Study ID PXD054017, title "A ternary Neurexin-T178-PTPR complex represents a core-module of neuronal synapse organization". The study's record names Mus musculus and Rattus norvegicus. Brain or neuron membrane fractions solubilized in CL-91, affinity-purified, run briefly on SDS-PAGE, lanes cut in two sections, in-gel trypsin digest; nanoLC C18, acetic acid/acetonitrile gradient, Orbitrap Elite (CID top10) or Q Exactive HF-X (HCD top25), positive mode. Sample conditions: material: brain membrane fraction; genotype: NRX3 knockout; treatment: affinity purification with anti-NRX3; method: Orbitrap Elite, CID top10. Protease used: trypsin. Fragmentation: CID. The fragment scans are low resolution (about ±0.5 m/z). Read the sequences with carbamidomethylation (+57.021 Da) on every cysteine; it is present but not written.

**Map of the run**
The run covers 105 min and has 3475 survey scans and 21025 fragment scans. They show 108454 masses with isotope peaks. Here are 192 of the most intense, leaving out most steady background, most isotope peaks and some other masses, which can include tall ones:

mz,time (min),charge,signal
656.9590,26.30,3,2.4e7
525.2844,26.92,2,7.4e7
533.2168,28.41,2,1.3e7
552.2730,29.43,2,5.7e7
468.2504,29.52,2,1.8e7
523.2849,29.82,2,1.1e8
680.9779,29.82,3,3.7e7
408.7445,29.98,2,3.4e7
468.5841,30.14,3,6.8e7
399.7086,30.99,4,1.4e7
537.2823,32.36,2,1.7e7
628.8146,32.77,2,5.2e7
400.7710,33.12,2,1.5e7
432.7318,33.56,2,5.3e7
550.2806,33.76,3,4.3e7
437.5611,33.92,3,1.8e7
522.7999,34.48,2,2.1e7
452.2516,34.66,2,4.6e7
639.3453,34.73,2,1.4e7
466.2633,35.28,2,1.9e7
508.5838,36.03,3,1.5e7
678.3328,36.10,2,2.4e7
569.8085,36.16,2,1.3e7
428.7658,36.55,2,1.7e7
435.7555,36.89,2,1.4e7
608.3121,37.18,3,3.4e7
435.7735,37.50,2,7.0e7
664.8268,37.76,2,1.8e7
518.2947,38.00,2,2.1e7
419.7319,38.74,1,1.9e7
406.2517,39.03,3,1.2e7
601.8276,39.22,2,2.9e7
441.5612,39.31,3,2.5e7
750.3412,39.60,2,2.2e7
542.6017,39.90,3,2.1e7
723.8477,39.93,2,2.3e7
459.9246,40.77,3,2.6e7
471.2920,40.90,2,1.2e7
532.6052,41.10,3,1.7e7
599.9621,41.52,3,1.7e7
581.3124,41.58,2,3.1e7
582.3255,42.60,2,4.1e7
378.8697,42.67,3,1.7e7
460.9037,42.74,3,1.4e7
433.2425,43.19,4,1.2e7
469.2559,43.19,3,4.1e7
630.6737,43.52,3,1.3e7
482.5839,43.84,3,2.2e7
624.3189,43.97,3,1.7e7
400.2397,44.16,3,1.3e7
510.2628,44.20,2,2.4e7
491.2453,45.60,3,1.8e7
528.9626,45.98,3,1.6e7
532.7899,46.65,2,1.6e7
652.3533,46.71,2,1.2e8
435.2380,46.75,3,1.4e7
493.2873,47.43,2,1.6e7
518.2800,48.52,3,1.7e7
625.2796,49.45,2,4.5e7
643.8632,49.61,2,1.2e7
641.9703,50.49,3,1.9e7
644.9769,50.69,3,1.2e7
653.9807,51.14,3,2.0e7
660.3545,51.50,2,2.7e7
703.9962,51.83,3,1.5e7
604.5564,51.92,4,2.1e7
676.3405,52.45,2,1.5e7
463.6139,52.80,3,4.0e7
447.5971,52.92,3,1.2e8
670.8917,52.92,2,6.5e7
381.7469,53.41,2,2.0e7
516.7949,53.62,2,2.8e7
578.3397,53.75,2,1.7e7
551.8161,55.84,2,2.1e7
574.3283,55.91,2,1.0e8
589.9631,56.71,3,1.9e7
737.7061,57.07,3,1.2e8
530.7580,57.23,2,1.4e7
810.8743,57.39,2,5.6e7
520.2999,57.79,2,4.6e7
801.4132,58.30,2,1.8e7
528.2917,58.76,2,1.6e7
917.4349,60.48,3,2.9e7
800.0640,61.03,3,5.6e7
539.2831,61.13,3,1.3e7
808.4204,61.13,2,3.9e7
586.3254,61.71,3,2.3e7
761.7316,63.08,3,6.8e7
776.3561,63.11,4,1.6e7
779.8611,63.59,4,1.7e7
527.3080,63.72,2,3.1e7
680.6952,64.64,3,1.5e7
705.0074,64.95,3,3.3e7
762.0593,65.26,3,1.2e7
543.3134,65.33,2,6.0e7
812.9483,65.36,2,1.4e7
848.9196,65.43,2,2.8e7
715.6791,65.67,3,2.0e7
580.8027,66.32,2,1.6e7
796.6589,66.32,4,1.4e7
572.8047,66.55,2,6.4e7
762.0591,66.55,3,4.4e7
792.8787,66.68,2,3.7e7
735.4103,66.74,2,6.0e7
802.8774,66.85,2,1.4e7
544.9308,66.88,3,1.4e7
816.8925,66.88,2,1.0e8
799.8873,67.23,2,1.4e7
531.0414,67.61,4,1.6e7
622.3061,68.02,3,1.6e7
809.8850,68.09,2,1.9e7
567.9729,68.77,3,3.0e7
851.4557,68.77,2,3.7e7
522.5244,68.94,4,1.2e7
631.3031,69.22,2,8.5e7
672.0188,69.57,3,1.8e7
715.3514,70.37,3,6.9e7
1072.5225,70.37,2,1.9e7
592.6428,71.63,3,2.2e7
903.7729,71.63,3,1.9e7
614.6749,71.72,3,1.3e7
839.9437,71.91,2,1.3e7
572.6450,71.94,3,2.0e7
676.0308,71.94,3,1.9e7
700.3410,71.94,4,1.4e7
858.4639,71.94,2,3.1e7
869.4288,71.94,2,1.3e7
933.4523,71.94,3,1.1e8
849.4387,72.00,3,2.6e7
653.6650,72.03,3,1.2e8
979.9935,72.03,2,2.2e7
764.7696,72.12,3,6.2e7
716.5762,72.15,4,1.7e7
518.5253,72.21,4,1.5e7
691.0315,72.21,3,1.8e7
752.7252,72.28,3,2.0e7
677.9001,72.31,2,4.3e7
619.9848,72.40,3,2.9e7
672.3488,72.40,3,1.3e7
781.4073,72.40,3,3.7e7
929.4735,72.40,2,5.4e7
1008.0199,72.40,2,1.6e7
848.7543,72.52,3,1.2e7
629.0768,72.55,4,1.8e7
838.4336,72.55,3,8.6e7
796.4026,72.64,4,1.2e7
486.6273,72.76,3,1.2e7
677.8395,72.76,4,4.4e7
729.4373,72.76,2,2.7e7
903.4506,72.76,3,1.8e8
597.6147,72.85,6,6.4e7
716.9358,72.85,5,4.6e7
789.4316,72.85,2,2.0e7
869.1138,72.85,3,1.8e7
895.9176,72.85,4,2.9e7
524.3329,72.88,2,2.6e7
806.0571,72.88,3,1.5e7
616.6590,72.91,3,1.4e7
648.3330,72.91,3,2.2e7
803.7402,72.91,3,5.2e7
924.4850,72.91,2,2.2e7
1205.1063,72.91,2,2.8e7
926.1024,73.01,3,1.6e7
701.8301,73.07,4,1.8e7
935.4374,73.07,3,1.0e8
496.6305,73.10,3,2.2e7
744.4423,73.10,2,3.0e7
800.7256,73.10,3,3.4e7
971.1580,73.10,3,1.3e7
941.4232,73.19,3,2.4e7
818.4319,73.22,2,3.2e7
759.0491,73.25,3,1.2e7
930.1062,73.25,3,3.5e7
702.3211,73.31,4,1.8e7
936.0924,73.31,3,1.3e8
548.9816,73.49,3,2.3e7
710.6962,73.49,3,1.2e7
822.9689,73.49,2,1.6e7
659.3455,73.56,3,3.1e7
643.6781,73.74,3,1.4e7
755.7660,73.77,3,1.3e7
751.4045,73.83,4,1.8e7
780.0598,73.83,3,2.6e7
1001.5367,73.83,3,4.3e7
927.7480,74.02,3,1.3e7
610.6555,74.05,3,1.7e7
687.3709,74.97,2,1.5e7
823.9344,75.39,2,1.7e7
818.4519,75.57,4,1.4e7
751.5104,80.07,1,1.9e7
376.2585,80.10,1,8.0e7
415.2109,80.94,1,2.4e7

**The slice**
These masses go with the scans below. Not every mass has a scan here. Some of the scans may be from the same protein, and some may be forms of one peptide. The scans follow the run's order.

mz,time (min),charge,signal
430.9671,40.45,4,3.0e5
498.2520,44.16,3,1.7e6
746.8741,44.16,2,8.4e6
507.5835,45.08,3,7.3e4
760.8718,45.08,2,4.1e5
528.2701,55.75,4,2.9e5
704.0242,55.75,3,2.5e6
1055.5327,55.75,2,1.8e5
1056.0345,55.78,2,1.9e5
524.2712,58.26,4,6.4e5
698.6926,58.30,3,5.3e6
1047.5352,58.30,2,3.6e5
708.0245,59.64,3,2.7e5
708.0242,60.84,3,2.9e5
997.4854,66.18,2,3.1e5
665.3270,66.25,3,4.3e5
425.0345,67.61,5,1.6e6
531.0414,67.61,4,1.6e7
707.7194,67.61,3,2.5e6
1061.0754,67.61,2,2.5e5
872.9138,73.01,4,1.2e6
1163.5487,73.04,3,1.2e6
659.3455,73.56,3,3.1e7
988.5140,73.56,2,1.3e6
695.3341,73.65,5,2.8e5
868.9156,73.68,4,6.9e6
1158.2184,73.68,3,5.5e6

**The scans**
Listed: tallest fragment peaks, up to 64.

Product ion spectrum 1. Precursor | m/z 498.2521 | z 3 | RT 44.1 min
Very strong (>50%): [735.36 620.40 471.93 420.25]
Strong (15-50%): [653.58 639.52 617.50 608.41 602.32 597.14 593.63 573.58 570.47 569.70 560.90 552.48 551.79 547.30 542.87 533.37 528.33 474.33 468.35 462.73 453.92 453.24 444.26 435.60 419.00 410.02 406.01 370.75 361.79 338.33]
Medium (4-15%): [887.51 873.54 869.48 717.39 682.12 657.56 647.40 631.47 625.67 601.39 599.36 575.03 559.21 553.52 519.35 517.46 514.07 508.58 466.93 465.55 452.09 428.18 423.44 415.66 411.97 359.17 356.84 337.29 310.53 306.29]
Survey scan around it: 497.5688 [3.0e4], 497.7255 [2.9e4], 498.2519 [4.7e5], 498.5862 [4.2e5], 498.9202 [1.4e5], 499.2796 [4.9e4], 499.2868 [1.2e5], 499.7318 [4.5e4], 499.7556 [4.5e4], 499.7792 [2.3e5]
Fragment matches: y(2) 306.29; b(3)-18 337.29; y(7)^2 419.00; y(3) 420.25; b(9)-18^2 471.93; y(4) 533.37; y(5) 620.40; y(6) 735.36; b(8) 873.54
Assignment: QILSQSTDSLNMR 0.99

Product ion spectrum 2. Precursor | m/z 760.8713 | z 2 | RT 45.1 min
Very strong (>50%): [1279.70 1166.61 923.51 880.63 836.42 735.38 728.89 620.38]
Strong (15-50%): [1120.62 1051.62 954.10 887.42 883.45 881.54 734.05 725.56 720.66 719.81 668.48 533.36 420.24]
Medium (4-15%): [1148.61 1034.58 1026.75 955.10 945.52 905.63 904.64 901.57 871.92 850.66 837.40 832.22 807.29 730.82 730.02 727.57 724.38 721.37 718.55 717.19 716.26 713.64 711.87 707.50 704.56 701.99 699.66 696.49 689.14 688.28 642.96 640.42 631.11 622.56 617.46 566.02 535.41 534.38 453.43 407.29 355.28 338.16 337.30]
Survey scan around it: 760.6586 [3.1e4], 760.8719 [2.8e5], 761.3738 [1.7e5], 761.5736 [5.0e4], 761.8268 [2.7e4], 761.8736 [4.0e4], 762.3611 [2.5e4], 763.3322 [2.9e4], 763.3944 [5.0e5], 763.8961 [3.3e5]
Against scan 1, the neutral mass is about 27.99 Da heavier. The peaks in common include that scan's y(3), y(4), y(5) and y(6). Shifted by that mass: scan 1's b(8) to 901.57.
Fragment matches: b(3)-18 337.30; b(3) 355.28; y(3) 420.24; b(4)-17 or y(8)-18^2 453.43; y(4) 533.36; y(5) 620.38; y(11)^2 640.42; b(6)-17 668.48; y(6) 735.38; y(7) 836.42; y(7) isotope 837.40; b(8)-18 883.45; b(8) 901.57; y(8) 923.51; y(9) 1051.62; y(10)-18 1148.61; y(10) 1166.61; y(11) 1279.70
Assignment: QILS[Formyl]QSTDSLNMR 0.90

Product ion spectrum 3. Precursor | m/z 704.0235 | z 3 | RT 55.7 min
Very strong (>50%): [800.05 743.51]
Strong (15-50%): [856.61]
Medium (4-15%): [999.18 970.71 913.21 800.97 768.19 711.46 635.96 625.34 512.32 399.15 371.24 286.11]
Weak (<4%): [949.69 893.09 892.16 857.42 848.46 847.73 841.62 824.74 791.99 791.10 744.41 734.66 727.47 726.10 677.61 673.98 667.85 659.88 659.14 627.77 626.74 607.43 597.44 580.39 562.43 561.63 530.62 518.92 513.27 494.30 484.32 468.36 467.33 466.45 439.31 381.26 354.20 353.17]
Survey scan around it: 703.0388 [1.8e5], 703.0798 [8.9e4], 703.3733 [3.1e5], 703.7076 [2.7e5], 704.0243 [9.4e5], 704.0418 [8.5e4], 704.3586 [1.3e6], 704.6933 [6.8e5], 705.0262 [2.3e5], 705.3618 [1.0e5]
Fragment matches: y(5)^2 354.20; a(4) 371.24; b(4) 399.15; a(5) 484.32; b(5) 512.32; b(5) isotope 513.27; y(10)^2 562.43; b(6) 625.34; y(11)^2 635.96; y(13)^2 743.51; y(14)^2 800.05; y(15)^2 856.61; y(16)^2 913.21; y(17)^2 970.71; y(18)^2 999.18
Assignment: LGDLLISQFSGSNAEQM[Oxidation]RK 0.99

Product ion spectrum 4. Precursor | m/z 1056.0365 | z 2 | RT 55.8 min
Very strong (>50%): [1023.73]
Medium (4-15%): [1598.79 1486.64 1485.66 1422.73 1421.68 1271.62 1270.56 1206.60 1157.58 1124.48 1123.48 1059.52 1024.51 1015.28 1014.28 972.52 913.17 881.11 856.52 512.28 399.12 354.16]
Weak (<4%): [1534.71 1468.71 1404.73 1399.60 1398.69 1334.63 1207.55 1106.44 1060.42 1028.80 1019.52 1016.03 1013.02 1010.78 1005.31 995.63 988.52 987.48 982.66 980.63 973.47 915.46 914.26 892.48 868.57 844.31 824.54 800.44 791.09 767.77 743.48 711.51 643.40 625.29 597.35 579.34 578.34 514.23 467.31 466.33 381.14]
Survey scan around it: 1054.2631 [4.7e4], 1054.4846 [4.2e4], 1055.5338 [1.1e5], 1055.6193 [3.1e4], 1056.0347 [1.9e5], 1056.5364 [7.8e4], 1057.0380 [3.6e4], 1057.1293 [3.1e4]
Fragment matches: b(4)-18 381.14; b(4) 399.12; b(5) 512.28; y(4) 578.34; a(6) 597.35; b(6) 625.29; y(13)^2 743.48; y(15)^2 856.52; y(7) 892.48; y(16)^2 913.17; b(9) 987.48; b(9) isotope 988.52; y(9)-17 1019.52; y(10)-17 1106.44; y(10) 1123.48; y(10) isotope 1124.48; y(11) 1270.56; y(11) isotope 1271.62; y(12) 1398.69; y(12) isotope 1399.60; y(13)-17 1468.71; y(13) 1485.66; y(13) isotope 1486.64; y(14) 1598.79
Assignment: LGDLLISQFSGSNAEQM[Oxidation]RK with an M+1 precursor 0.99

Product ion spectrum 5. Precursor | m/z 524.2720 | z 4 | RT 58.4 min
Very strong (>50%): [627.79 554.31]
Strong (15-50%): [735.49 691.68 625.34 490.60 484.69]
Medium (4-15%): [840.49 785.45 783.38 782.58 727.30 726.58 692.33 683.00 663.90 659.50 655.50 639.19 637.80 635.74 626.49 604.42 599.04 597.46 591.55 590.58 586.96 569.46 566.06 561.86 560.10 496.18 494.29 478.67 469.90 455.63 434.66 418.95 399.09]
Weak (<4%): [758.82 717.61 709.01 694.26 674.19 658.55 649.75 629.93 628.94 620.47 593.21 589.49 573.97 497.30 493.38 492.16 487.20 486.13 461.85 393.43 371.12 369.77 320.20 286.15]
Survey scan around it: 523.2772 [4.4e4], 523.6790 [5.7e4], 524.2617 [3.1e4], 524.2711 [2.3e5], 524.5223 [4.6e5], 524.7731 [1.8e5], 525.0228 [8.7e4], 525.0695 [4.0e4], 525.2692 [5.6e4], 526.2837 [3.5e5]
Against scan 3, this peptide measures about 15.99 Da lighter. Recurring here: scan 3's b(6). Moved by the same mass, divided by the ion's charge: scan 3's y(10)^2 to 554.31, y(11)^2 to 627.79, y(13)^2 to 735.49.
Fragment matches: y(13)^3 490.60; y(10)^2 554.31; y(15)^3 or b(11)^2 566.06; b(6) 625.34; b(6) isotope 626.49; y(11)^2 627.79; y(12)^2 691.68; y(13)-18^2 726.58; y(13)^2 735.49; b(8) 840.49
Assignment: LGDLLISQFSGSNAEQMRK 0.99

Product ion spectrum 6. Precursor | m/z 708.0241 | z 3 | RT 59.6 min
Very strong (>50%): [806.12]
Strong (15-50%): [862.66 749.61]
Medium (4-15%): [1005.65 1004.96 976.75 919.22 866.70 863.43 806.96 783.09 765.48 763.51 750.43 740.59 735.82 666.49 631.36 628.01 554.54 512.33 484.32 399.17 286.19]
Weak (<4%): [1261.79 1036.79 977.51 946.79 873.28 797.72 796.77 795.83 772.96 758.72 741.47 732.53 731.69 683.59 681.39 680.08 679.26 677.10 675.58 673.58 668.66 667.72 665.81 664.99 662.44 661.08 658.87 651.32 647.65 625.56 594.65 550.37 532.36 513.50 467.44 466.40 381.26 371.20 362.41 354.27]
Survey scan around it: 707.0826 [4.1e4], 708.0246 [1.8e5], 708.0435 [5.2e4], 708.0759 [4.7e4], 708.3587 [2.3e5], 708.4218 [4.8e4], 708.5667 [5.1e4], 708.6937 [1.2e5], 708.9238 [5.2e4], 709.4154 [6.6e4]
Against scan 5, the neutral mass is about 27.99 Da heavier. The peaks in common include scan 5's b(6), y(10)^2 and y(11)^2. Moved by the same mass, divided by the ion's charge: scan 5's y(13)^2 to 749.61.
Fragment matches: b(4)-18 381.26; b(4) 399.17; b(5) 512.33; b(5) isotope 513.50; y(10)^2 554.54; b(6) 625.56; y(11)^2 628.01; b(7) or y(13)-18^2 740.59; y(13)^2 749.61; y(14)^2 806.12; y(15)^2 862.66; y(16)^2 919.22; y(17)^2 976.75; y(18)^2 1004.96
Assignment: LGDLLIS[Formyl]QFSGSNAEQMRK 0.80

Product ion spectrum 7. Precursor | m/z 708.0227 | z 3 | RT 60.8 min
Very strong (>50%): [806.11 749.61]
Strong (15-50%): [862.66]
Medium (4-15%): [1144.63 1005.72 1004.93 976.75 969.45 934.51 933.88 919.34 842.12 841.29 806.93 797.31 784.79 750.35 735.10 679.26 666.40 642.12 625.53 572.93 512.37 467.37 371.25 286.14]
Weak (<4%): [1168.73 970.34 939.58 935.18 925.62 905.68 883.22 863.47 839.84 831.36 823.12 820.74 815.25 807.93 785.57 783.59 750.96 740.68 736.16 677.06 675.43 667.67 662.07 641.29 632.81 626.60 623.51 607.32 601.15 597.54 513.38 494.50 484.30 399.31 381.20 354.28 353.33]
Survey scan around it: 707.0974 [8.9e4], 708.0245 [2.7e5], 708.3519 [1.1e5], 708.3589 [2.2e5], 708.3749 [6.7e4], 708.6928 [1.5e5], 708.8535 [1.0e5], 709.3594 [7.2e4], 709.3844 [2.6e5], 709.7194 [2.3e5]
Fragment matches: b(3) 286.14; b(4) 399.31; b(5) 512.37; b(5) isotope 513.38; b(6) 625.53; b(6) isotope 626.60; y(11)^2 642.12; y(13)^2 749.61; y(14)^2 806.11; y(15)^2 862.66; y(16)^2 919.34; y(17)^2 976.75
Assignment: LGDLLISQFS[Formyl]GSNAEQMRK 0.15; alternatively LGDLLISQFSGS[Formyl]NAEQMRK 0.15
Same sequence; the site is what is uncertain.

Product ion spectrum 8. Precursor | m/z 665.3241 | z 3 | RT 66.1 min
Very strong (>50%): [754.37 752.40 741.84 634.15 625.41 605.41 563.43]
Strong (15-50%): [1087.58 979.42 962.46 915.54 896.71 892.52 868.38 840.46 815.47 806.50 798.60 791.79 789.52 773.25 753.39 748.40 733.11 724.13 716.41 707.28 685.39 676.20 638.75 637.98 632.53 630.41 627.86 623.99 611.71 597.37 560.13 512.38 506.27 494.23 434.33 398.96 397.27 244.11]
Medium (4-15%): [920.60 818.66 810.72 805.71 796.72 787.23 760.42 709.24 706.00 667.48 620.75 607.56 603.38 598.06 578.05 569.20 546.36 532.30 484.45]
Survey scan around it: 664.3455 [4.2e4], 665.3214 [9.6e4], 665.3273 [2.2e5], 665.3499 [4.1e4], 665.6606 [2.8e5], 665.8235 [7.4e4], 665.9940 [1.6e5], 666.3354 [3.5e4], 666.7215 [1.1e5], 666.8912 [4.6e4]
Compared with scan 3, the neutral mass is about 116.10 Da lighter. Recurring here: scan 3's b(5) and b(6). Shifted by that mass, divided by the ion's charge: that scan's y(13)^2 to 685.39 (y(12)^2 here), y(14)^2 to 741.84 (y(13)^2 here), y(15)^2 to 798.60 (y(14)^2 here).
Fragment matches: y(3) 434.33; b(5) 512.38; y(4)-17 546.36; y(4) 563.43; b(12)^2 623.99; b(6) 625.41; y(11)^2 627.86; y(5) 634.15; y(12)^2 685.39; b(14)^2 716.41; y(13)^2 741.84; y(6) 748.40; y(14)^2 798.60; b(8) 868.38; y(8) 892.52; y(9) 979.42
Assignment: LGDLLIS[Formyl]QFSGSNAEQMR 0.85

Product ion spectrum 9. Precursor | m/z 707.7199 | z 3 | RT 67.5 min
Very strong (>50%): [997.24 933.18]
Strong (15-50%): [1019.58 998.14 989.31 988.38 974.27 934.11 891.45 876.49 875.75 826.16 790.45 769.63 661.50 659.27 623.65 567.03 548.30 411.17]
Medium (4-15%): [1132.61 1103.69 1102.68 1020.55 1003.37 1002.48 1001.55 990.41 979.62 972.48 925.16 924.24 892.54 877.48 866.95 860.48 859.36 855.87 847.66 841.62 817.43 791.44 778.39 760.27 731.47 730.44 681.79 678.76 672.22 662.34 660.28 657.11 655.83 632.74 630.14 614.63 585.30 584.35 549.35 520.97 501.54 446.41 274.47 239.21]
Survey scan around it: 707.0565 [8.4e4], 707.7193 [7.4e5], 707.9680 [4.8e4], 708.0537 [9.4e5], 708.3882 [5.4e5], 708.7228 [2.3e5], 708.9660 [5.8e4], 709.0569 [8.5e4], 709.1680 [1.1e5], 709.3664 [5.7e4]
Fragment matches: b(2)-18 239.21; y(3) 411.17; y(7)^2 446.41; y(4) 548.30; y(4) isotope 549.35; y(9)^2 567.03; b(5) 584.35; y(10)^2 623.65; y(5) 661.50; y(5) isotope 662.34; b(6)-17 730.44; y(12)^2 769.63; y(6) 790.45; y(6) isotope 791.44; y(13)^2 826.16; b(14)^2 855.87; b(7)-17 859.36; b(7)-17 isotope 860.48; y(14)^2 875.75; b(7) 876.49; b(7) isotope 877.48; y(7) 891.45; y(7) isotope 892.54; y(15)^2 933.18; b(8)-17 972.48; b(16)^2 974.27; y(16)^2 997.24; y(8)-18 1001.55; y(8)-17 1002.48; y(8)-17 isotope 1003.37; y(8) 1019.58; y(8) isotope 1020.55; b(9) 1102.68; b(9) isotope 1103.69; y(9) 1132.61
Assignment: KQDVIYELIQTELHHVR 0.99

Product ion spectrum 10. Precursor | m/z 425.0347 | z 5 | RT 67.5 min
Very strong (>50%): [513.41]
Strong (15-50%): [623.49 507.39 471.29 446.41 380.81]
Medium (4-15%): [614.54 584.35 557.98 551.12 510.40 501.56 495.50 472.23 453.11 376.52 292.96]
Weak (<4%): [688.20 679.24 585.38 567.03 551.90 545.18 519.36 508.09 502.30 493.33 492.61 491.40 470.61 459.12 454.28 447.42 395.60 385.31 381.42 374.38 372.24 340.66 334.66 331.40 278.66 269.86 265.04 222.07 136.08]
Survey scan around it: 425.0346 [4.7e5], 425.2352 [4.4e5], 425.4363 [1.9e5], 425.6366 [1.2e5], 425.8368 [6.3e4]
The same neutral mass as scan 9, at another charge and at about the same time. Shared peaks include scan 9's b(5), y(7)^2, y(9)^2 and y(10)^2.
Fragment matches: b(5)^2 292.96; b(3) 372.24; y(7)^2 446.41; b(4) 471.29; b(4) isotope 472.23; b(8)^2 495.50; y(8)-18^2 501.56; y(12)-18^3 507.39; y(8)^2 510.40; y(12)^3 513.41; y(13)^3 551.12; y(9)^2 567.03; b(5) 584.35; b(5) isotope 585.38; y(10)^2 623.49; y(11)^2 688.20
Assignment: KQDVIYELIQTELHHVR 0.99

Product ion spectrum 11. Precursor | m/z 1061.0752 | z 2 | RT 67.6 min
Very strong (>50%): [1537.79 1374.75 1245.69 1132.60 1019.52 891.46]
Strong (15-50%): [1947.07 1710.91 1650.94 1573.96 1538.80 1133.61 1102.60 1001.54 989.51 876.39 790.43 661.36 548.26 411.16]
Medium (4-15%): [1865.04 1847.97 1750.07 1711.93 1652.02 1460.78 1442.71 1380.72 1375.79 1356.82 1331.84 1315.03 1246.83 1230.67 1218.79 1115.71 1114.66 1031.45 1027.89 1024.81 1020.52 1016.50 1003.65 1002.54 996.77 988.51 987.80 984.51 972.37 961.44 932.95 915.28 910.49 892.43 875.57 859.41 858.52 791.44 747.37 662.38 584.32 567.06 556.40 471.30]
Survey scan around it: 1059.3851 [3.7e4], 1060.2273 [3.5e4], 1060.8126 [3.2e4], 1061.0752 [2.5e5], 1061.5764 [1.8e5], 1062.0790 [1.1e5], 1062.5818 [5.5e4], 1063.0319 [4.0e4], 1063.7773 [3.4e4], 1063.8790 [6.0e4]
The same neutral mass as scan 10, at another charge and at about the same time. Recurring here: that scan's b(4), b(5) and y(9)^2.
Fragment matches: y(3) 411.16; b(4) 471.30; y(4) 548.26; a(5) 556.40; y(9)^2 567.06; b(5) 584.32; y(5) 661.36; y(5) isotope 662.38; b(6) 747.37; y(6) 790.43; y(6) isotope 791.44; b(7)-18 858.52; b(7)-17 859.41; y(14)^2 875.57; b(7) 876.39; y(7) 891.46; y(7) isotope 892.43; y(15)^2 932.95; a(8) 961.44; b(8)-17 972.37; b(8) 989.51; y(8)-18 1001.54; y(8) 1019.52; y(8) isotope 1020.52; b(9) 1102.60; y(9)-18 1114.66; y(9)-18 isotope 1115.71; y(9) 1132.60; y(9) isotope 1133.61; b(10) 1230.67; y(10) 1245.69; y(10) isotope 1246.83; b(11) 1331.84; y(11) 1374.75; y(11) isotope 1375.79; b(12)-18 1442.71; b(12) 1460.78; y(12) 1537.79; y(12) isotope 1538.80; b(13) 1573.96; y(13) 1650.94; y(13) isotope 1652.02; b(14) 1710.91; b(14) isotope 1711.93; y(14) 1750.07; b(15) 1847.97; y(15) 1865.04; b(16) 1947.07
Assignment: KQDVIYELIQTELHHVR 0.99

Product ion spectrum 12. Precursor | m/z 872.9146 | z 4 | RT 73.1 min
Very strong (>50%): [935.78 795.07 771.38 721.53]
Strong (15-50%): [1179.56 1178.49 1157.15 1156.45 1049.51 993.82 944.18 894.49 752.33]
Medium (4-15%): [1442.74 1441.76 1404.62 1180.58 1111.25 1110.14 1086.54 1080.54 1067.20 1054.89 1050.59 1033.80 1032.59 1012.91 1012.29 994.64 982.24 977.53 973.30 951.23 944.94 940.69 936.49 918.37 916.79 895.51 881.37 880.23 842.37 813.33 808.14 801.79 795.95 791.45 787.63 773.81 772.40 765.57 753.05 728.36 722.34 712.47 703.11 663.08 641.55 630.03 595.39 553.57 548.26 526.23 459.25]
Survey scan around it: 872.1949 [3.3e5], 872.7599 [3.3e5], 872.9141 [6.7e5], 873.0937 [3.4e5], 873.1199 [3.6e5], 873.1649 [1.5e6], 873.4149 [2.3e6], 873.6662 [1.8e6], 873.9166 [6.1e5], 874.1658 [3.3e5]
Fragment matches: y(4) 526.23; b(5) 548.26; y(16)^3 630.03; y(12)^2 721.53; y(6) 728.36; b(13)^2 752.33; y(20)^3 771.38; y(13)^2 795.07; y(15)^2 880.23; b(16)^2 894.49; b(8) 918.37; y(16)^2 944.18; b(17)^2 951.23; y(17)^2 993.82; b(9) 1049.51; b(9) isotope 1050.59; y(20)^2 1156.45; b(10) 1178.49; b(10) isotope 1179.56; b(12) 1404.62; y(12) 1441.76
Assignment: TGM[Oxidation]LEELQMEPEVVQGLFPCVDELSDIHTR 0.90

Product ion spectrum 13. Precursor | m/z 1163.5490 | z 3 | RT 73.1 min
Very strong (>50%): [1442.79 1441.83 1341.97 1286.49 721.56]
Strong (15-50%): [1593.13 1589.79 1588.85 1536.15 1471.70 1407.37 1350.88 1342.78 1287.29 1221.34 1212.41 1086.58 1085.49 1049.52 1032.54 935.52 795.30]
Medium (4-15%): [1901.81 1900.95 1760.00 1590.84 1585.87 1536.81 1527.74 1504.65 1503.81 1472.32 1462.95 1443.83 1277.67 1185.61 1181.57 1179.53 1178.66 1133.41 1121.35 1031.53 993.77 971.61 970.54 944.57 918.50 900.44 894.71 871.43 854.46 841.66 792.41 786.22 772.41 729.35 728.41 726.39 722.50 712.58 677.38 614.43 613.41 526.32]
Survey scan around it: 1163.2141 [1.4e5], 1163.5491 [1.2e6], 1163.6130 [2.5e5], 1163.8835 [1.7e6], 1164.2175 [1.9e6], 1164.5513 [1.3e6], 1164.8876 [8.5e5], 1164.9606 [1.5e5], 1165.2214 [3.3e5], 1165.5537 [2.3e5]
Same neutral mass as scan 12, at another charge and at about the same time. Recurring here: scan 12's b(10), b(16)^2, y(4), y(6), y(12), y(12)^2, y(13)^2 and y(17)^2.
Fragment matches: y(4) 526.32; b(6) 677.38; y(12)^2 721.56; y(6) 728.41; b(7)-18 772.41; y(13)^2 795.30; y(7) 841.66; b(16)^2 894.71; b(8) 918.50; y(8) 970.54; y(17)^2 993.77; b(9)-18 1031.53; b(9)-17 1032.54; b(9) 1049.52; y(9) 1085.49; b(10) 1178.66; y(22)^2 1286.49; y(12) 1441.83; y(12) isotope 1442.79; y(25)^2 1471.70; b(13) 1503.81; y(26)^2 1536.15; b(14)-17 1585.87; y(13) 1588.85; y(13) isotope 1589.79; b(17) 1900.95; b(17) isotope 1901.81
Assignment: TGM[Oxidation]LEELQMEPEVVQGLFPCVDELSDIHTR 0.90

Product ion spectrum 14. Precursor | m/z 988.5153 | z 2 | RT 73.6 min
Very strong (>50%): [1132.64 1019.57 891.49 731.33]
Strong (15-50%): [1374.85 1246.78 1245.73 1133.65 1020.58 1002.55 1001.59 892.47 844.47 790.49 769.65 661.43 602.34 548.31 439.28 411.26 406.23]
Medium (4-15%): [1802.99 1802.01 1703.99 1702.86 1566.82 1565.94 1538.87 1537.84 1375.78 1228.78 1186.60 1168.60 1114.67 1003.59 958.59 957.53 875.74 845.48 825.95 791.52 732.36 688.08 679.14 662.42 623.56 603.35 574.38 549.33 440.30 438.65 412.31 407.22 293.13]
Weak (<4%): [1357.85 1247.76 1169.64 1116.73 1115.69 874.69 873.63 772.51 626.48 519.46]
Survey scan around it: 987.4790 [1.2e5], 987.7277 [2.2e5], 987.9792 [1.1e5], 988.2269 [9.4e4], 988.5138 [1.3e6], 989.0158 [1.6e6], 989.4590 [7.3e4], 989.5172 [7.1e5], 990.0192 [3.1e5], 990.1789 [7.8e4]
Against scan 11, the neutral mass is about 145.12 Da lighter. Recurring here: scan 11's y(6), y(7), y(8), y(9), y(10), y(11), y(12) and y(14)^2. Shifted by that mass: that scan's b(5) to 439.28 (b(4) here), b(6) to 602.34 (b(5) here), b(7) to 731.33 (b(6) here), b(8) to 844.47 (b(7) here), b(9) to 957.53 (b(8) here).
Fragment matches: y(3) 411.26; y(3) isotope 412.31; b(4) 439.28; b(4) isotope 440.30; y(4) 548.31; y(4) isotope 549.33; a(5) 574.38; b(5) 602.34; b(5) isotope 603.35; y(10)^2 623.56; y(5) 661.43; y(5) isotope 662.42; y(11)^2 688.08; b(6) 731.33; b(6) isotope 732.36; y(12)^2 769.65; y(6)-18 772.51; y(6) 790.49; y(6) isotope 791.52; y(13)^2 825.95; b(7) 844.47; b(7) isotope 845.48; y(7)-18 873.63; y(14)^2 875.74; y(7) 891.49; y(7) isotope 892.47; b(8) 957.53; b(8) isotope 958.59; y(8)-18 1001.59; y(8)-17 1002.55; y(8)-17 isotope 1003.59; y(8) 1019.57; y(8) isotope 1020.58; y(9)-18 1114.67; y(9) 1132.64; y(9) isotope 1133.65; b(10)-18 1168.60; b(10) 1186.60; y(10)-17 1228.78; y(10) 1245.73; y(10) isotope 1246.78; y(11)-17 1357.85; y(11) 1374.85; y(11) isotope 1375.78; y(12) 1537.84; y(12) isotope 1538.87; b(13) 1565.94; b(13) isotope 1566.82; b(14) 1702.86; b(14) isotope 1703.99; b(15) 1802.01; b(15) isotope 1802.99
Assignment: [Gln->pyro-Glu]-QDVIYELIQTELHHVR 0.99

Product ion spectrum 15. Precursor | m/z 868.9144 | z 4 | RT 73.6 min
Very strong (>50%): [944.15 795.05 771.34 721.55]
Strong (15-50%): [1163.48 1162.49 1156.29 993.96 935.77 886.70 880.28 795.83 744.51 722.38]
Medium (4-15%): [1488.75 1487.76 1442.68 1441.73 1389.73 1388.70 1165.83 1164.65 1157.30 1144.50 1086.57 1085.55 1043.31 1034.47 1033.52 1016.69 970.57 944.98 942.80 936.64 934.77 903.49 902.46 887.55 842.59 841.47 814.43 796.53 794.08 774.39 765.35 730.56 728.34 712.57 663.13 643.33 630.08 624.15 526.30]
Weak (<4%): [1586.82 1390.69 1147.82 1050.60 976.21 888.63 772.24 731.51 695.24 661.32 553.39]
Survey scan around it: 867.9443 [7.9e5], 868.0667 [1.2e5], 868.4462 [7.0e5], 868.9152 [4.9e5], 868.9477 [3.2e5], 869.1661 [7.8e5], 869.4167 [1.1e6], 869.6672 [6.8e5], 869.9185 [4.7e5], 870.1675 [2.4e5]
Compared with scan 13, the neutral mass is about 16.00 Da lighter. Shared peaks include that scan's y(6), y(7), y(8), y(9), y(12), y(12)^2, y(13)^2 and y(17)^2. Moved by the same mass: scan 13's b(6) to 661.32, b(8) to 902.46, b(9) to 1033.52, b(10) to 1162.49, b(13) to 1487.76.
Fragment matches: y(4) 526.30; b(6)-18 643.33; b(6) 661.32; y(12)^2 721.55; y(6) 728.34; b(13)^2 744.51; y(20)^3 771.34; b(7) 774.39; b(14)^2 794.08; y(13)^2 795.05; y(7) 841.47; y(15)^2 880.28; b(16)^2 886.70; b(8) 902.46; b(8) isotope 903.49; y(16)^2 944.15; y(8) 970.57; y(17)^2 993.96; b(18)^2 1016.69; b(9) 1033.52; b(9) isotope 1034.47; y(18)^2 1043.31; y(9) 1085.55; y(9) isotope 1086.57; b(10)-18 1144.50; y(20)^2 1156.29; b(10) 1162.49; b(10) isotope 1163.48; b(12) 1388.70; y(12) 1441.73; y(12) isotope 1442.68; b(13) 1487.76; b(13) isotope 1488.75; b(14) 1586.82
Assignment: TGMLEELQMEPEVVQGLFPCVDELSDIHTR 0.99

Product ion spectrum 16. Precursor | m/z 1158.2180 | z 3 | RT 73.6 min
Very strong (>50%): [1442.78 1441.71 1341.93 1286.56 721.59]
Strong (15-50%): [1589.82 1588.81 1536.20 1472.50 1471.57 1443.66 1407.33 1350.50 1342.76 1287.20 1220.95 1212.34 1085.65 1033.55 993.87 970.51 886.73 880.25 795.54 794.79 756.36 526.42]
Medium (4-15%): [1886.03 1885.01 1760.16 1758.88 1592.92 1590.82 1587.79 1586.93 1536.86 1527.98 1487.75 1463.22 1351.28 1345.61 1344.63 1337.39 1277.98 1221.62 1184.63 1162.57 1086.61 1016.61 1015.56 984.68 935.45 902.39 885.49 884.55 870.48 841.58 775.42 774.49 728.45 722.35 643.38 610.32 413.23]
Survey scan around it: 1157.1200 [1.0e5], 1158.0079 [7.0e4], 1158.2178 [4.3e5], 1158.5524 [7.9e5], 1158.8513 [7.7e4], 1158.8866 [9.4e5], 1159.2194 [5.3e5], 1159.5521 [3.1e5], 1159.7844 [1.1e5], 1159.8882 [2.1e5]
Same neutral mass as scan 15, in a different charge state and at about the same time. The peaks in common include scan 15's y(6), y(7), y(8), y(9), y(12), y(12)^2, y(15)^2 and y(17)^2.
Fragment matches: y(3) 413.23; y(4) 526.42; b(6)-18 643.38; y(12)^2 721.59; y(6) 728.45; b(7)-18 756.36; b(7) 774.49; y(7) 841.58; y(15)^2 880.25; b(8)-18 884.55; b(16)^2 886.73; b(8) 902.39; y(8) 970.51; y(17)-18^2 984.68; y(17)^2 993.87; b(9)-18 1015.56; b(9) 1033.55; y(9) 1085.65; y(9) isotope 1086.61; b(10) 1162.57; y(10) 1184.63; y(21)^2 1220.95; y(22)^2 1286.56; y(11) 1344.63; y(11) isotope 1345.61; y(23)^2 1350.50; y(12) 1441.71; y(12) isotope 1442.78; y(25)^2 1471.57; b(13) 1487.75; y(26)^2 1536.20; b(14) 1586.93; b(14) isotope 1587.79; y(13) 1588.81; y(13) isotope 1589.82; y(15) 1758.88; b(17) 1885.01; b(17) isotope 1886.03
Assignment: TGMLEELQMEPEVVQGLFPCVDELSDIHTR 0.99

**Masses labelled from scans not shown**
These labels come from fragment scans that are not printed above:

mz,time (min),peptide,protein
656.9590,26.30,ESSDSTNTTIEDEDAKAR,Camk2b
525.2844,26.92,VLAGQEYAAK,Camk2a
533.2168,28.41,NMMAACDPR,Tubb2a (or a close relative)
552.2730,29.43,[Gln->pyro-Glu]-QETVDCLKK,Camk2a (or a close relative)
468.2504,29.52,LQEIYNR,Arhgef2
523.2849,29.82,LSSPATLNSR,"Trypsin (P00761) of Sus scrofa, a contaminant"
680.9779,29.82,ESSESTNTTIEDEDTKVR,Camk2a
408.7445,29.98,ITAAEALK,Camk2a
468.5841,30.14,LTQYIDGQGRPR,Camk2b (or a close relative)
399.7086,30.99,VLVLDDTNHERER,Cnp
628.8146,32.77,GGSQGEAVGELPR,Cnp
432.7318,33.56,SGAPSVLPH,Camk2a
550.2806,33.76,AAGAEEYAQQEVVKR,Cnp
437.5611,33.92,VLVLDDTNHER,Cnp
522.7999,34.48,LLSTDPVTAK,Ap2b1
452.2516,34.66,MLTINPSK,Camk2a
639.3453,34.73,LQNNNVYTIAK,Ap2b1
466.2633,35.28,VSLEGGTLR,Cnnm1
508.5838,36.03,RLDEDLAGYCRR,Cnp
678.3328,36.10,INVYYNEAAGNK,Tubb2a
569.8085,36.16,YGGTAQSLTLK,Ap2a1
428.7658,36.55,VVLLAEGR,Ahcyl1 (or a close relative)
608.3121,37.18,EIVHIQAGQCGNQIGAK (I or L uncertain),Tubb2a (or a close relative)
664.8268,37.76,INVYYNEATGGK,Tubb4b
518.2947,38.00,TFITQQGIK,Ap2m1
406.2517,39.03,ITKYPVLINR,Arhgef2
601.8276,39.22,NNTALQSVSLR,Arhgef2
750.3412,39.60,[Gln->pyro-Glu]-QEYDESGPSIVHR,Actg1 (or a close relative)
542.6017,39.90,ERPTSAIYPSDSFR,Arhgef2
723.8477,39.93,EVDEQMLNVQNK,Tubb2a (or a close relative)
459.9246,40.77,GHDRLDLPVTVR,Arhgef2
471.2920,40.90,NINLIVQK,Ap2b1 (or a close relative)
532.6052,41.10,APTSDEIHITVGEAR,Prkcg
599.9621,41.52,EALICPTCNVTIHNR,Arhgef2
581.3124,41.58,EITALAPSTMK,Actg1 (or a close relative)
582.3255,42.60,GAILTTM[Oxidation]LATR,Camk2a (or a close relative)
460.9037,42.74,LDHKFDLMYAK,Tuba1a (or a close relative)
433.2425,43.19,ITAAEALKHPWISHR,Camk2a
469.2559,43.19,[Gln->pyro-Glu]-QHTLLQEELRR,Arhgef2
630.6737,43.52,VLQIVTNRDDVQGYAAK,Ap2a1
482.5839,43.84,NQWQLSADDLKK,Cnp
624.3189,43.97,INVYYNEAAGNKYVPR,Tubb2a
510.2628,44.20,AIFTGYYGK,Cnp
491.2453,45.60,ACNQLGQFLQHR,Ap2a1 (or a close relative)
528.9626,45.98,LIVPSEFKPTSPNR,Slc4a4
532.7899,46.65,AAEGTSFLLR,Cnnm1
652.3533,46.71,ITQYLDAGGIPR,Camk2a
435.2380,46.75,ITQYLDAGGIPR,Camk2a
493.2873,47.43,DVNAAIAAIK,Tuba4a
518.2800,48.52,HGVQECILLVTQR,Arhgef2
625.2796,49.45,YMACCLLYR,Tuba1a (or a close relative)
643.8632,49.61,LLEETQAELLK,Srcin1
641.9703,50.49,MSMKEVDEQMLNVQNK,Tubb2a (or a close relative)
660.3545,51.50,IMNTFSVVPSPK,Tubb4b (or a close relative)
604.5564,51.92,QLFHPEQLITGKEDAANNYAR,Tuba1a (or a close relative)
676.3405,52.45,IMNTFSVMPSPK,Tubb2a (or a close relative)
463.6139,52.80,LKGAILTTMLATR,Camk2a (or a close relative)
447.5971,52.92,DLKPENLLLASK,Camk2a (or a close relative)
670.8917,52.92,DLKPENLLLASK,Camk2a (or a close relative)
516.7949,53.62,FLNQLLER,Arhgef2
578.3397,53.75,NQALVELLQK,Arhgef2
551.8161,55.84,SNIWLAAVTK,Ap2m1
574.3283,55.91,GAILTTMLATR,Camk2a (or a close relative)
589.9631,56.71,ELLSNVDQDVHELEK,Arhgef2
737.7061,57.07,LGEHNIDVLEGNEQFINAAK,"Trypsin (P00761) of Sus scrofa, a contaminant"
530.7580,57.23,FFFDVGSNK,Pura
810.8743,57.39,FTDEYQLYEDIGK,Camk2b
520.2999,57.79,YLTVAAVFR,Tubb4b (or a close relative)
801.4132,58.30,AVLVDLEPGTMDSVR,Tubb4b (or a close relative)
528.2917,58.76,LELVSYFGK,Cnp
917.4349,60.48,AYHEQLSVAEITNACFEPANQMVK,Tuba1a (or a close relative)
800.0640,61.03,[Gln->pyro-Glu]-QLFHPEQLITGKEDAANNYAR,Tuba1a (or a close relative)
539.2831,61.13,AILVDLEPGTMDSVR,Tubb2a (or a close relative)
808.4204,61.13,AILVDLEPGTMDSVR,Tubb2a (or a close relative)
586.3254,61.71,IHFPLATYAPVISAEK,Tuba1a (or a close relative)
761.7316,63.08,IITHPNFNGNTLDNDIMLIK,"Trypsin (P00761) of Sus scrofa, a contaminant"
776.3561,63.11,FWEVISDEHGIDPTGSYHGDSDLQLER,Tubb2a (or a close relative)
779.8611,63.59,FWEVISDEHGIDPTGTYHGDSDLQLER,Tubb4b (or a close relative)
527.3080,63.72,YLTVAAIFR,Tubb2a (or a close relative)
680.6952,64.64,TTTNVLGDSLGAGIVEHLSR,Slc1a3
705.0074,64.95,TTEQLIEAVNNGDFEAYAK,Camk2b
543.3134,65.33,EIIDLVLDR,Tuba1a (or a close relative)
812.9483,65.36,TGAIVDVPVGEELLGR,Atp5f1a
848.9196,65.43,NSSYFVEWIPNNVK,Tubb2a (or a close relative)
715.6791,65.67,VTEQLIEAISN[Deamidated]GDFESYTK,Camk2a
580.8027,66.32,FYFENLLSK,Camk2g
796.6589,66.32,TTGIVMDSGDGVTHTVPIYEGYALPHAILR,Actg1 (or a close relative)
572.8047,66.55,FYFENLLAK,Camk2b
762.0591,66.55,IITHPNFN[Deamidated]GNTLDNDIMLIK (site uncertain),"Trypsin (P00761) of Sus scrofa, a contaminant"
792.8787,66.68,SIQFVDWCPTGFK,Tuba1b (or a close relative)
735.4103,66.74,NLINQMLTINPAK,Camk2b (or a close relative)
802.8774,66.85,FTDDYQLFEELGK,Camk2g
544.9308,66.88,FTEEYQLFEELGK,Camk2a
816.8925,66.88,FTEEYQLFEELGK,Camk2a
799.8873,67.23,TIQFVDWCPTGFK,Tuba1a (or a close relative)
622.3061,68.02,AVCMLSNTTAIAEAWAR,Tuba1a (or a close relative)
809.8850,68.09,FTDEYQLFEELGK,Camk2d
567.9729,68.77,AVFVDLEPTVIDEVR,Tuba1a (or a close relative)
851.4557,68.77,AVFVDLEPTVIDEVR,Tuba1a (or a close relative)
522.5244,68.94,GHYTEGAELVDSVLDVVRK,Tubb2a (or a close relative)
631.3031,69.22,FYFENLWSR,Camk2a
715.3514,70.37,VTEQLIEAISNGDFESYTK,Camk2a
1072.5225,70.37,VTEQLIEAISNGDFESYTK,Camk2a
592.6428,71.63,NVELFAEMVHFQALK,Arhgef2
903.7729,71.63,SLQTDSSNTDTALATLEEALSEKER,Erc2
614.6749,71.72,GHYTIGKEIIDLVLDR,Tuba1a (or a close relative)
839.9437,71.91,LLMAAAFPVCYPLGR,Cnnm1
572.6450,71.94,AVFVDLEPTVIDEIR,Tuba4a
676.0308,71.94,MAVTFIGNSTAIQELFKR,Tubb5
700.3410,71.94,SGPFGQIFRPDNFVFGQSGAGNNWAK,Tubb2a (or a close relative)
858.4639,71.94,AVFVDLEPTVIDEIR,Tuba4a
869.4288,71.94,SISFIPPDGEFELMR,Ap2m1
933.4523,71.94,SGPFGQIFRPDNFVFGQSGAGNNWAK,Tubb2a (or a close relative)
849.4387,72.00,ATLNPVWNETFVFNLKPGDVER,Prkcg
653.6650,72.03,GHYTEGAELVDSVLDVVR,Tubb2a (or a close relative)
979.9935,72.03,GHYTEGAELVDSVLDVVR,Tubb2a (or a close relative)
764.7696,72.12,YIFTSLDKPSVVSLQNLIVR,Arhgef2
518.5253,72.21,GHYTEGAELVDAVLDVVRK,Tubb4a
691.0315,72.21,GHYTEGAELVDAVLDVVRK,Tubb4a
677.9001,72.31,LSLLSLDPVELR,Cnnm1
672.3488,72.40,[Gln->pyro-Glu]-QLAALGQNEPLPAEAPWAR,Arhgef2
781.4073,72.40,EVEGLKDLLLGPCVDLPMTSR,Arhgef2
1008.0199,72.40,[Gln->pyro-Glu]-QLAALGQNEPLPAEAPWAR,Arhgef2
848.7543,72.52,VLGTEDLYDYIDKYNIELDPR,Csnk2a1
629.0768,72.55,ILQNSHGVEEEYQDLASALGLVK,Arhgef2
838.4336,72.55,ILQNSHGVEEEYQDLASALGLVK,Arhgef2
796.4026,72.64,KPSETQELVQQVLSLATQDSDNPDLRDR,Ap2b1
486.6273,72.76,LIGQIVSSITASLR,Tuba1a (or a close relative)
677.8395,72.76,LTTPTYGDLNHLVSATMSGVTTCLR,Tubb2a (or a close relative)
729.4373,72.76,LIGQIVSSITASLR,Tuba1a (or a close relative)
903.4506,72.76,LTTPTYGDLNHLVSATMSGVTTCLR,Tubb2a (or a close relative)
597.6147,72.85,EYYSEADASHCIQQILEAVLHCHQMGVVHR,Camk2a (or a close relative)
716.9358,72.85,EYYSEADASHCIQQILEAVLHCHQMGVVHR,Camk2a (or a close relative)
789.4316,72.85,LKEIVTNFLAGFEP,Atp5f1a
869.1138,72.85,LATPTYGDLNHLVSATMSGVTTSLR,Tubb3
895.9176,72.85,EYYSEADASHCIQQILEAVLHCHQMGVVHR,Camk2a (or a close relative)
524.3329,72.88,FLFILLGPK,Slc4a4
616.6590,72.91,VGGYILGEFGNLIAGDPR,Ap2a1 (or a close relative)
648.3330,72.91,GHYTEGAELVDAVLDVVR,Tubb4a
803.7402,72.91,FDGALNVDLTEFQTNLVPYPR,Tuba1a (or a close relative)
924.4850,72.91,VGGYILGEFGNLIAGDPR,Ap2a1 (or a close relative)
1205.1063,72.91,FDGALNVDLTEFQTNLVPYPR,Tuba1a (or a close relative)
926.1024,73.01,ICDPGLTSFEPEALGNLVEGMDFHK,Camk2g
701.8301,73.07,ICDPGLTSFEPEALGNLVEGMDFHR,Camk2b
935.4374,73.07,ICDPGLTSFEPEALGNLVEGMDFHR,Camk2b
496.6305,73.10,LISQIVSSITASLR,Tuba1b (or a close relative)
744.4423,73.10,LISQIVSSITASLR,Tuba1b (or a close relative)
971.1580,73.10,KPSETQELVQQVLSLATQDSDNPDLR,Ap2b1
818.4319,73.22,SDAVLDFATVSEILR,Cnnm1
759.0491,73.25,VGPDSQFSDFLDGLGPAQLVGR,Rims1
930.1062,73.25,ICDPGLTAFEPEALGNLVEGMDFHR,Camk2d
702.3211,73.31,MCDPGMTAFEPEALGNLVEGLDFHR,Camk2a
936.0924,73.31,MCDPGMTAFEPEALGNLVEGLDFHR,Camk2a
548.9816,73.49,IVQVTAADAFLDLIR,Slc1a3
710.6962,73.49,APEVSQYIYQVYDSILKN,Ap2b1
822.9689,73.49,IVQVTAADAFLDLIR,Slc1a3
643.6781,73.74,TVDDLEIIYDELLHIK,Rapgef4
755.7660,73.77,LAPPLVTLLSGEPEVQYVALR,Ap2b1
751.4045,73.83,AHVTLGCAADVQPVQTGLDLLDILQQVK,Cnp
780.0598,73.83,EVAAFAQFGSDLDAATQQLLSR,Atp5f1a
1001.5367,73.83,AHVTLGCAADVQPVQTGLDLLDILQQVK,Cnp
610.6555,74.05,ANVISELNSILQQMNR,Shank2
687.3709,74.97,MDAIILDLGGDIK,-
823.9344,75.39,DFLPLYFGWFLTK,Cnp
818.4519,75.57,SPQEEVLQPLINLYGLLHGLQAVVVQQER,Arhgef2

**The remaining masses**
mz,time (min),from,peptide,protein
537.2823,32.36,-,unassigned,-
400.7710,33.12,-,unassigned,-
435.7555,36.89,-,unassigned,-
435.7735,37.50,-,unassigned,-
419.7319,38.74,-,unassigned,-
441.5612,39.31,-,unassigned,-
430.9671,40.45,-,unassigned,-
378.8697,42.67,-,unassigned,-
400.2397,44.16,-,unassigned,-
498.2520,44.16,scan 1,QILSQSTDSLNMR,Arhgef2
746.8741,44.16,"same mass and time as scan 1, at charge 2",QILSQSTDSLNMR,Arhgef2
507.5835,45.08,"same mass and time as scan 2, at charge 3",QILS[Formyl]QSTDSLNMR,Arhgef2
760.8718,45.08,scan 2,QILS[Formyl]QSTDSLNMR,Arhgef2
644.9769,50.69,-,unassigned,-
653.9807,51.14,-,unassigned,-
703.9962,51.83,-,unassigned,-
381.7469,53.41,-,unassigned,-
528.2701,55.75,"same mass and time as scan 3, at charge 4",LGDLLISQFSGSNAEQM[Oxidation]RK,Arhgef2
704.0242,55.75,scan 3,LGDLLISQFSGSNAEQM[Oxidation]RK,Arhgef2
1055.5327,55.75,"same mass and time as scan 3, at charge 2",LGDLLISQFSGSNAEQM[Oxidation]RK,Arhgef2
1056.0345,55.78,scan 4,LGDLLISQFSGSNAEQM[Oxidation]RK with an M+1 precursor,Arhgef2
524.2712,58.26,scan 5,LGDLLISQFSGSNAEQMRK,Arhgef2
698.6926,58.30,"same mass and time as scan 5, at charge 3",LGDLLISQFSGSNAEQMRK,Arhgef2
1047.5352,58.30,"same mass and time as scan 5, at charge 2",LGDLLISQFSGSNAEQMRK,Arhgef2
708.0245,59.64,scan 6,LGDLLIS[Formyl]QFSGSNAEQMRK (uncertain),"Arhgef2, if the peptide is right"
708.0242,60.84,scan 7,LGDLLISQFS[Formyl]GSNAEQMRK (only a guess),"Arhgef2, if the peptide is right"
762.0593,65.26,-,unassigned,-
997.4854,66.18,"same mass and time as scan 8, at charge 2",LGDLLIS[Formyl]QFSGSNAEQMR,Arhgef2
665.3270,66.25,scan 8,LGDLLIS[Formyl]QFSGSNAEQMR,Arhgef2
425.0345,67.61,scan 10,KQDVIYELIQTELHHVR,Arhgef2
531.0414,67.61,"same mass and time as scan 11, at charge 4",KQDVIYELIQTELHHVR,Arhgef2
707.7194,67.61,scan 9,KQDVIYELIQTELHHVR,Arhgef2
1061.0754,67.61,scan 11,KQDVIYELIQTELHHVR,Arhgef2
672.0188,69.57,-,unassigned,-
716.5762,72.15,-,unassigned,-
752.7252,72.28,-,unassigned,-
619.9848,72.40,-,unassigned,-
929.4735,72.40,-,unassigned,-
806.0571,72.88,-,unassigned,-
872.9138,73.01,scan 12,TGM[Oxidation]LEELQMEPEVVQGLFPCVDELSDIHTR,Arhgef2
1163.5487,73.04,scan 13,TGM[Oxidation]LEELQMEPEVVQGLFPCVDELSDIHTR,Arhgef2
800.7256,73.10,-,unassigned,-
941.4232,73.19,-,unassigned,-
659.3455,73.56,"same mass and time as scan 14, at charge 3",[Gln->pyro-Glu]-QDVIYELIQTELHHVR,Arhgef2
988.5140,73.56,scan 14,[Gln->pyro-Glu]-QDVIYELIQTELHHVR,Arhgef2
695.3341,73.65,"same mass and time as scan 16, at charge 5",TGMLEELQMEPEVVQGLFPCVDELSDIHTR,Arhgef2
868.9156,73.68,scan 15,TGMLEELQMEPEVVQGLFPCVDELSDIHTR,Arhgef2
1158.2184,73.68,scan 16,TGMLEELQMEPEVVQGLFPCVDELSDIHTR,Arhgef2
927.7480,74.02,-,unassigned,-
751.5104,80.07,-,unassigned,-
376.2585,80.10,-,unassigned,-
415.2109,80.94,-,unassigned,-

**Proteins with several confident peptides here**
- Scans 1, 2, 3, 4, 5, 8, 9, 10, 11, 12, 13, 14, 15 and 16: 6 peptides of Rho guanine nucleotide exchange factor 2 (Arhgef2, Q60875, Mus musculus). These scans cover residues 169-181, 237-253, 264-293 and 319-337 of its 985 residues. Scans 6 and 7 may belong here too.